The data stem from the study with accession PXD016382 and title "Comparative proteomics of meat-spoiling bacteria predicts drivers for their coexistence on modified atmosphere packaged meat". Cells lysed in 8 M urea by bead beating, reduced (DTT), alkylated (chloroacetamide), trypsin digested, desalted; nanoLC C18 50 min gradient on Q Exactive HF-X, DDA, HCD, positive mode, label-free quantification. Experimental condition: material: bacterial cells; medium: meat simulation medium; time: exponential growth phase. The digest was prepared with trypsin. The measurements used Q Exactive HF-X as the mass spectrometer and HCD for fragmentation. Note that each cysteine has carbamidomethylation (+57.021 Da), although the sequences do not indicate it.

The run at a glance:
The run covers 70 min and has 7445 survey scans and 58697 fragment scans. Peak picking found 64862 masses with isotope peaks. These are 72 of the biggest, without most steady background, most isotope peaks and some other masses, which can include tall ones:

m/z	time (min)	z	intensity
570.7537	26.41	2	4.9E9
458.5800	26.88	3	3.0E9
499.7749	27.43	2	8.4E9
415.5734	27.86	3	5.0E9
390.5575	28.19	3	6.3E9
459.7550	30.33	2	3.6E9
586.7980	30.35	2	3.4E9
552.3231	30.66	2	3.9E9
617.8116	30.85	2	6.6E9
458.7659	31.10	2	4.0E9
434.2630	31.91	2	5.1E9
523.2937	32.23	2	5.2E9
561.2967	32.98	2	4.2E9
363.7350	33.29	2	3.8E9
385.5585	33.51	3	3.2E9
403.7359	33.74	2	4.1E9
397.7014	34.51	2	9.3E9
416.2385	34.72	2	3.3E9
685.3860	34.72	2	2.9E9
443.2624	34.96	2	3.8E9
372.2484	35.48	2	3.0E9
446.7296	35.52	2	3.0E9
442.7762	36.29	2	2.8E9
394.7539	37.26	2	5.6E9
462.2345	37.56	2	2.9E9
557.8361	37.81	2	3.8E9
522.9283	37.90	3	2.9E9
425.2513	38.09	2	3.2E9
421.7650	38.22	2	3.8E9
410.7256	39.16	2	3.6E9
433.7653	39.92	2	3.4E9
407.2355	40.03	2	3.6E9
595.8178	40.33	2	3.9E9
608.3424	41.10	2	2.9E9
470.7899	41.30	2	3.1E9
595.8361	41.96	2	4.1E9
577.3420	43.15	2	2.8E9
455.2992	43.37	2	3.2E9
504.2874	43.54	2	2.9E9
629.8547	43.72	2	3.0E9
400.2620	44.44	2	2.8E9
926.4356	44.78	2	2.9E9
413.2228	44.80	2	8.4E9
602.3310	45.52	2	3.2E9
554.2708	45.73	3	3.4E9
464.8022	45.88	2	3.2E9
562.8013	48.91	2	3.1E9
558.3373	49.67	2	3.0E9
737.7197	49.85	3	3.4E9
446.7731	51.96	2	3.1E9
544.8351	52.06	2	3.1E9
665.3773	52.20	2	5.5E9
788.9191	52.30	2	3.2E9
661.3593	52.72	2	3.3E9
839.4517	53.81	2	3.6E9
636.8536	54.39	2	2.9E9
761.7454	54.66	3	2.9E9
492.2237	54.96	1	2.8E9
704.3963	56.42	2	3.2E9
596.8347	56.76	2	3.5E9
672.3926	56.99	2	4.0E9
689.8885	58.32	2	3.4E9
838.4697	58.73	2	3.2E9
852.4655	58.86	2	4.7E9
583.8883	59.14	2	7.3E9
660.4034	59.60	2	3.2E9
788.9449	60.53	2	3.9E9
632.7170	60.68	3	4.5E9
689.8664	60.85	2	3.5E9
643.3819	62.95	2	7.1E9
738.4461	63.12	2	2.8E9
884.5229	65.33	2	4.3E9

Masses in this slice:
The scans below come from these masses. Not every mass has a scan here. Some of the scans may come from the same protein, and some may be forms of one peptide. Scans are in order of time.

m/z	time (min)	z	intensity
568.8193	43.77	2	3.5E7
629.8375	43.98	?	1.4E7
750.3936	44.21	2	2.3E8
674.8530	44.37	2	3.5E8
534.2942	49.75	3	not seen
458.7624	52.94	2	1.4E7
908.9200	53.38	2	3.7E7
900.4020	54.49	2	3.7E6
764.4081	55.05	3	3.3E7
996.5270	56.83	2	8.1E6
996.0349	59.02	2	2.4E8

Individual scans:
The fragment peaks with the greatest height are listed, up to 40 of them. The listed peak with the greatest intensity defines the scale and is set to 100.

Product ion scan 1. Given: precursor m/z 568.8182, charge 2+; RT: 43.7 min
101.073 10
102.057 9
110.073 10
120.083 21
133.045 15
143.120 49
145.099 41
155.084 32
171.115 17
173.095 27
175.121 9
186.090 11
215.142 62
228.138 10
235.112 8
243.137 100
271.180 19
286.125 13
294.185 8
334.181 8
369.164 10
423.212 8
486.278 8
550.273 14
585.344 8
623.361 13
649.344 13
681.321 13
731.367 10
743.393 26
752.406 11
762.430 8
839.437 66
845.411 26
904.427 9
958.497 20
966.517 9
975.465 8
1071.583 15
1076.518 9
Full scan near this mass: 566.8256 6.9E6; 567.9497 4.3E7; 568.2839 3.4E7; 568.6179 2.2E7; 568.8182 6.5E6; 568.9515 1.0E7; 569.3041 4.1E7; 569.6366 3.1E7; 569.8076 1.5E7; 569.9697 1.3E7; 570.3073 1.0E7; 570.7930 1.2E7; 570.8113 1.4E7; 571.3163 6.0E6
Peaks accounted for: y5 at 550.273; y6 at 649.344; y7 at 762.430; y9 at 966.517; b2 at 171.115; b3 at 228.138; y5-CH4SO at 486.278; y6-CH4SO at 585.344; a2 at 143.120; imm. Q at 101.073; imm. F at 120.083
Best match: AVGFLVGQAM(+15.99)K
Assignment confidence: 99%
Protein: Aspartyl/glutamyl-tRNA(Asn/Gln) amidotransferase subunit B (gatB, A0A1D2LXJ6)
Probable second peptide in the scan: TAESFVLINGQHAYR [z=3] - b2 at 173.095; y1 at 175.121; y6 at 731.367; y7 at 845.411; y8 at 958.497; y9 at 1071.583

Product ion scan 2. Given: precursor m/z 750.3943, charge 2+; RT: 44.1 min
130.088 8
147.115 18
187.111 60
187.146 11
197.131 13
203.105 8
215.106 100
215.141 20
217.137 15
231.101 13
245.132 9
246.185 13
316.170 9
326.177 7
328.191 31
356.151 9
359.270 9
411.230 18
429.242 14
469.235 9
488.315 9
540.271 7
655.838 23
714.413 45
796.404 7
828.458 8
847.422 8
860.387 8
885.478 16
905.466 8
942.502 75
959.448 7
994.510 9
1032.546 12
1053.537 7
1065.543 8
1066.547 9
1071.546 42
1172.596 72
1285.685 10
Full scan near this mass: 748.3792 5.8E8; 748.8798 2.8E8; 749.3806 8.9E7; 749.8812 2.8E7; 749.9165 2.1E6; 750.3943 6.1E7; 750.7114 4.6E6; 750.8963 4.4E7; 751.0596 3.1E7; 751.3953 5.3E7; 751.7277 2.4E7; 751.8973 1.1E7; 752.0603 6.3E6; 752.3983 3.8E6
Peaks accounted for: y1 at 147.115; y2 at 246.185; y3 at 359.270; y4 at 488.315; y6 at 714.413; y7 at 828.458; y8 at 885.478; y9 at 942.502; y10 at 1071.546; y11 at 1172.596; y12 at 1285.685; b2 at 215.106; b3 at 328.191; b4 at 429.242; y1-NH3 at 130.088; y10-H2O at 1053.537; b4-H2O at 411.230; b5-H2O at 540.271; a2 at 187.111; internal IT-CO at 187.146; internal IT-H2O at 197.131; internal TE-CO at 203.105; internal IT at 215.141; internal TE at 231.101; internal PEE at 356.151; internal PEEI at 469.235
Best match: DVITEGGNPEEIVK
Assignment confidence: 99%
Protein: Aspartyl/glutamyl-tRNA(Asn/Gln) amidotransferase subunit B (gatB, A0A1D2LXJ6)

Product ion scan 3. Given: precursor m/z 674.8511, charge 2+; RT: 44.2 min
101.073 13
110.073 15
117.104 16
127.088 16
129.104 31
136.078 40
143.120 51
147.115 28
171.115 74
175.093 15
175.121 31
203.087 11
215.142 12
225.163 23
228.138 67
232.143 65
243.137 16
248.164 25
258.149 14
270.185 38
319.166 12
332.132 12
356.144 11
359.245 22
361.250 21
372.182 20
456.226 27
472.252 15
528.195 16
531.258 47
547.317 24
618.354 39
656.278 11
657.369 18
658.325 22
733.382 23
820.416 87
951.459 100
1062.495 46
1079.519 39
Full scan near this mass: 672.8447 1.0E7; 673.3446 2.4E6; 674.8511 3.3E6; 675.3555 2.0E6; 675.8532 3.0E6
Peaks accounted for: y1 at 147.115; y2 at 248.164; y3 at 361.250; y5 at 547.317; y6 at 618.354; y7 at 733.382; y8 at 820.416; y9 at 951.459; y10 at 1079.519; b2 at 171.115; b3 at 270.185; y1-H2O at 129.104; y10-NH3 at 1062.495; y10-H2O^2 at 531.258; a2 at 143.120; internal LT at 215.142; internal VQ at 228.138; internal EL at 243.137; imm. Q at 101.073
Best match: GLVQMSDAGELTK
Assignment confidence: 99%
Protein: Aspartyl/glutamyl-tRNA(Asn/Gln) amidotransferase subunit B (gatB, A0A1D2LXJ6)

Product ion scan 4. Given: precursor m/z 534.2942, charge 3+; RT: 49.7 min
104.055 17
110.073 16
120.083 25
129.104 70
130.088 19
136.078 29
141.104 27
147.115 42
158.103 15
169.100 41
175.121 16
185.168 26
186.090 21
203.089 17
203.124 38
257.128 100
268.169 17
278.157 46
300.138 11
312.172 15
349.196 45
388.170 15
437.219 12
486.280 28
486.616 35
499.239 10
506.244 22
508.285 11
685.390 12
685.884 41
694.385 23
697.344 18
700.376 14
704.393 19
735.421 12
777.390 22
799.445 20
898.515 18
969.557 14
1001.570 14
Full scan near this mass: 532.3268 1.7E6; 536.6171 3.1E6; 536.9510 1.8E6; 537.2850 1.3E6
Peaks accounted for: y1 at 175.121; y8^2 at 508.285; y11^2 at 685.884; y12^2 at 735.421; a2 at 203.124; imm. M at 104.055
Best match: MVNQIIVDELN(+0.98)RR
Assignment confidence: 25%
Lower-ranked matches: MVN(+0.98)QIIVDELNRR 5%
Protein: Aspartyl/glutamyl-tRNA(Asn/Gln) amidotransferase subunit B (gatB, A0A1D2LXJ6), if the peptide is right

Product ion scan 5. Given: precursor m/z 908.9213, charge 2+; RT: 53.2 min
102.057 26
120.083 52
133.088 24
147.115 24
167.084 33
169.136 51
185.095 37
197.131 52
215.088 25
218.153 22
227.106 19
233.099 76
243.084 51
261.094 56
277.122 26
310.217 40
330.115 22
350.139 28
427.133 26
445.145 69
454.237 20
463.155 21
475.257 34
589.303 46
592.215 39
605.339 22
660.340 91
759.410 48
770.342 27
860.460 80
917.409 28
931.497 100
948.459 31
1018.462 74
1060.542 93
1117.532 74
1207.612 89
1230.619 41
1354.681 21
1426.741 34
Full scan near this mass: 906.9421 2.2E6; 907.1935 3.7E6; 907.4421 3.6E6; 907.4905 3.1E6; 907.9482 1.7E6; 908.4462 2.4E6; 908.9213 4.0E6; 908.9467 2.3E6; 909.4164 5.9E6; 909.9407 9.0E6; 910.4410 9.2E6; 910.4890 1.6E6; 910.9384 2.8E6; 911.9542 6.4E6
Peaks accounted for: y1 at 147.115; y2 at 218.153; y5 at 475.257; y6 at 589.303; y7 at 660.340; y8 at 759.410; y9 at 860.460; y10 at 931.497; y11 at 1060.542; y12 at 1207.612; y13 at 1354.681; b2 at 261.094; b4 at 463.155; b2-H2O at 243.084; b3-H2O at 330.115; b4-H2O at 445.145; b5-H2O at 592.215; a1 at 102.057; a2 at 233.099; internal FE at 277.122; internal SDF at 350.139; imm. F at 120.083
Best match: EMSDFFEATVANGAEAK
Assignment confidence: 99%
Protein: Aspartyl/glutamyl-tRNA(Asn/Gln) amidotransferase subunit B (gatB, A0A1D2LXJ6)

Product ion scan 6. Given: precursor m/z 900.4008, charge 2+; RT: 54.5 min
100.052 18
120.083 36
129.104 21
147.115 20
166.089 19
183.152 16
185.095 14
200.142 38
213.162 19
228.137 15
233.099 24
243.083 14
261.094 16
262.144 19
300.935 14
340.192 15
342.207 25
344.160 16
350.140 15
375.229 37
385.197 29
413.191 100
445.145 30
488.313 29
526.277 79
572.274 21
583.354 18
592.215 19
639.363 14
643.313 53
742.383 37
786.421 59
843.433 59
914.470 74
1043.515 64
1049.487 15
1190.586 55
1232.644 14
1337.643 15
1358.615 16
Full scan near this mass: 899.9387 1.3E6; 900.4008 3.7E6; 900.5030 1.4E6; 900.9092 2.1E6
Relative to scan 5, this peptide measures about 17.04 Da lighter. Recurring here: that scan's b2 and y1. Shifted by that mass: that scan's y6 to 572.274, y7 to 643.313, y8 to 742.383, y9 to 843.433, y10 to 914.470.
Peaks accounted for: y1 at 147.115; y6 at 572.274; y7 at 643.313; y8 at 742.383; y9 at 843.433; y10 at 914.470; y11 at 1043.515; y12 at 1190.586; b2 at 261.094; y1-H2O at 129.104; y2-H2O at 200.142; b2-H2O at 243.083; b4-H2O at 445.145; b5-H2O at 592.215; a2 at 233.099; internal SDF at 350.140; imm. F at 120.083
Best match: EMSDFFEATVAN(-17.03)GAEAK
Assignment confidence: 70%
Protein: Aspartyl/glutamyl-tRNA(Asn/Gln) amidotransferase subunit B (gatB, A0A1D2LXJ6), if the peptide is right

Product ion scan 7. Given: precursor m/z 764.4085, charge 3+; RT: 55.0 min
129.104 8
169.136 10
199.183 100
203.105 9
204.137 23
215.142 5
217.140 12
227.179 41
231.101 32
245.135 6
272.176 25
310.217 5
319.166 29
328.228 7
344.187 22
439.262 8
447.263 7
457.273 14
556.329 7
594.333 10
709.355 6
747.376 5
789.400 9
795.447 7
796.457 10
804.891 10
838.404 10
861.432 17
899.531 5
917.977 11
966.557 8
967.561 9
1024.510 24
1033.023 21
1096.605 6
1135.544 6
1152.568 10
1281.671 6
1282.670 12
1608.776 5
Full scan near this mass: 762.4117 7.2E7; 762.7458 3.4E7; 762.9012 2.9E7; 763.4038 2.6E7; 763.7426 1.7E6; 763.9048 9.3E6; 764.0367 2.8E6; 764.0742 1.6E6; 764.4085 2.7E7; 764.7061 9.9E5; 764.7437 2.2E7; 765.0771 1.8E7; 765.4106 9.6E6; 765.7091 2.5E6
Peaks accounted for: y2 at 204.137; y3 at 319.166; y4 at 447.263; y5 at 594.333; y6 at 709.355; y7 at 838.404; y9 at 1024.510; y10 at 1152.568; y13^2 at 747.376; y14 at 1608.776; y14^2 at 804.891; y15^2 at 861.432; y16^2 at 917.977; y18^2 at 1033.023; b2 at 227.179; b3 at 328.228; b4 at 457.273; y1-H2O at 129.104; y10-NH3 at 1135.544; b3-H2O at 310.217; b4-H2O at 439.262; a2 at 199.183; internal TE-CO at 203.105; internal IT at 215.142; internal TE at 231.101; internal ITE at 344.187
Best match: IITEIIDNNLQSVEDFKN(+0.98)GK
Assignment confidence: 99%
Protein: Aspartyl/glutamyl-tRNA(Asn/Gln) amidotransferase subunit B (gatB, A0A1D2LXJ6)

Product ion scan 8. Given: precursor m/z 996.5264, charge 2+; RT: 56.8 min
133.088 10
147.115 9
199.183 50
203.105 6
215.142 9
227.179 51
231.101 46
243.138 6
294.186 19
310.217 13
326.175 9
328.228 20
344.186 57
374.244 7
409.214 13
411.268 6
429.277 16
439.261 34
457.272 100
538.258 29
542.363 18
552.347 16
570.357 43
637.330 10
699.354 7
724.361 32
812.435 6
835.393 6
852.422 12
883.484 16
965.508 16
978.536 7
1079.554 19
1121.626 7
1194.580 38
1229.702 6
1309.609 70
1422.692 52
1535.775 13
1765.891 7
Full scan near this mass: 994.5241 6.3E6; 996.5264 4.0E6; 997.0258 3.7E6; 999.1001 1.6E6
Compared with scan 7, this peptide measures about 299.17 Da lighter. Recurring here: that scan's b2, b3 and b4. Shifted by that mass: scan 7's y14 to 1309.609 (y11 here).
Peaks accounted for: y1 at 147.115; y2 at 294.186; y3 at 409.214; y4 at 538.258; y5 at 637.330; y6 at 724.361; y7 at 852.422; y8 at 965.508; y9 at 1079.554; y10 at 1194.580; y11 at 1309.609; y12 at 1422.692; y13 at 1535.775; b2 at 227.179; b3 at 328.228; b4 at 457.272; b5 at 570.357; y7-NH3 at 835.393; b3-H2O at 310.217; b4-H2O at 439.261; b5-H2O at 552.347; a2 at 199.183; a4 at 429.277; a5 at 542.363; internal TE-CO at 203.105; internal IT at 215.142; internal TE at 231.101; internal EI at 243.138; internal ITE-H2O at 326.175; internal ITE at 344.186
Best match: IITEIIDN(+0.98)NLQSVEDFK
Assignment confidence: 95%
Protein: Aspartyl/glutamyl-tRNA(Asn/Gln) amidotransferase subunit B (gatB, A0A1D2LXJ6)

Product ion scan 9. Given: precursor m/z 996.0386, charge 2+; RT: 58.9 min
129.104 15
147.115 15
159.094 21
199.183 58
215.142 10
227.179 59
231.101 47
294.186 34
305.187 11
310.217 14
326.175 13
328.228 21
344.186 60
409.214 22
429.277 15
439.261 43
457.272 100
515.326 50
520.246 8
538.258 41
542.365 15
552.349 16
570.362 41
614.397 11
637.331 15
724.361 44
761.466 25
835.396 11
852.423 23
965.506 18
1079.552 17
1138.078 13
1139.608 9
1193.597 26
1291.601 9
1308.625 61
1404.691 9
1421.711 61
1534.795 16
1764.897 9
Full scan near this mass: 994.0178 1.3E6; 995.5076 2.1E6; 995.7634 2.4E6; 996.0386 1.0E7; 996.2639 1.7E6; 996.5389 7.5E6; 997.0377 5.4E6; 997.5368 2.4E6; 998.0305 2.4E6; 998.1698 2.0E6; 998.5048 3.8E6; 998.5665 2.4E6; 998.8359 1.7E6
Against scan 8, this peptide measures about 0.98 Da lighter. The peaks in common include that scan's y2, y3, y4, y5, y6, y7, y8 and y9. Shifted by that mass: scan 8's y10 to 1193.597, y11 to 1308.625, y12 to 1421.711, y13 to 1534.795.
Peaks accounted for: y1 at 147.115; y2 at 294.186; y3 at 409.214; y4 at 538.258; y5 at 637.331; y6 at 724.361; y7 at 852.423; y8 at 965.506; y9 at 1079.552; y10 at 1193.597; y11 at 1308.625; y12 at 1421.711; y13 at 1534.795; y15 at 1764.897; b2 at 227.179; b3 at 328.228; b4 at 457.272; b5 at 570.362; y1-H2O at 129.104; y4-H2O at 520.246; y7-NH3 at 835.396; y11-NH3 at 1291.601; y12-NH3 at 1404.691; b3-H2O at 310.217; b4-H2O at 439.261; b5-H2O at 552.349; a2 at 199.183; a4 at 429.277; a5 at 542.365; internal IT at 215.142; internal TE at 231.101; internal ITE-H2O at 326.175; internal ITE at 344.186
Best match: IITEIIDNNLQSVEDFK
Assignment confidence: 99%
Protein: Aspartyl/glutamyl-tRNA(Asn/Gln) amidotransferase subunit B (gatB, A0A1D2LXJ6)

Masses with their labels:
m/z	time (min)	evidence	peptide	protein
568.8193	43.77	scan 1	AVGFLVGQAM(+15.99)K	gatB
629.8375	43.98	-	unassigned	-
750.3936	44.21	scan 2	DVITEGGNPEEIVK	gatB
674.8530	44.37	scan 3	GLVQMSDAGELTK	gatB
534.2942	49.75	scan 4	MVNQIIVDELN(+0.98)RR (only a guess)	gatB, if the peptide is right
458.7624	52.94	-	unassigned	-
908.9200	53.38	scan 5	EMSDFFEATVANGAEAK	gatB
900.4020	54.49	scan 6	EMSDFFEATVAN(-17.03)GAEAK (uncertain)	gatB, if the peptide is right
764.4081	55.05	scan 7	IITEIIDNNLQSVEDFKN(+0.98)GK	gatB
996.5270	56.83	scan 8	IITEIIDN(+0.98)NLQSVEDFK	gatB
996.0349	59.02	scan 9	IITEIIDNNLQSVEDFK	gatB

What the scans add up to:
- Scans 1, 2, 3, 5, 7, 8 and 9: 6 peptides of Aspartyl/glutamyl-tRNA(Asn/Gln) amidotransferase subunit B (gatB, A0A1D2LXJ6). These scans cover residues 323-339, 393-406, 409-441 and 444-454 of its 476 residues. Scans 4 and 6 may belong here too.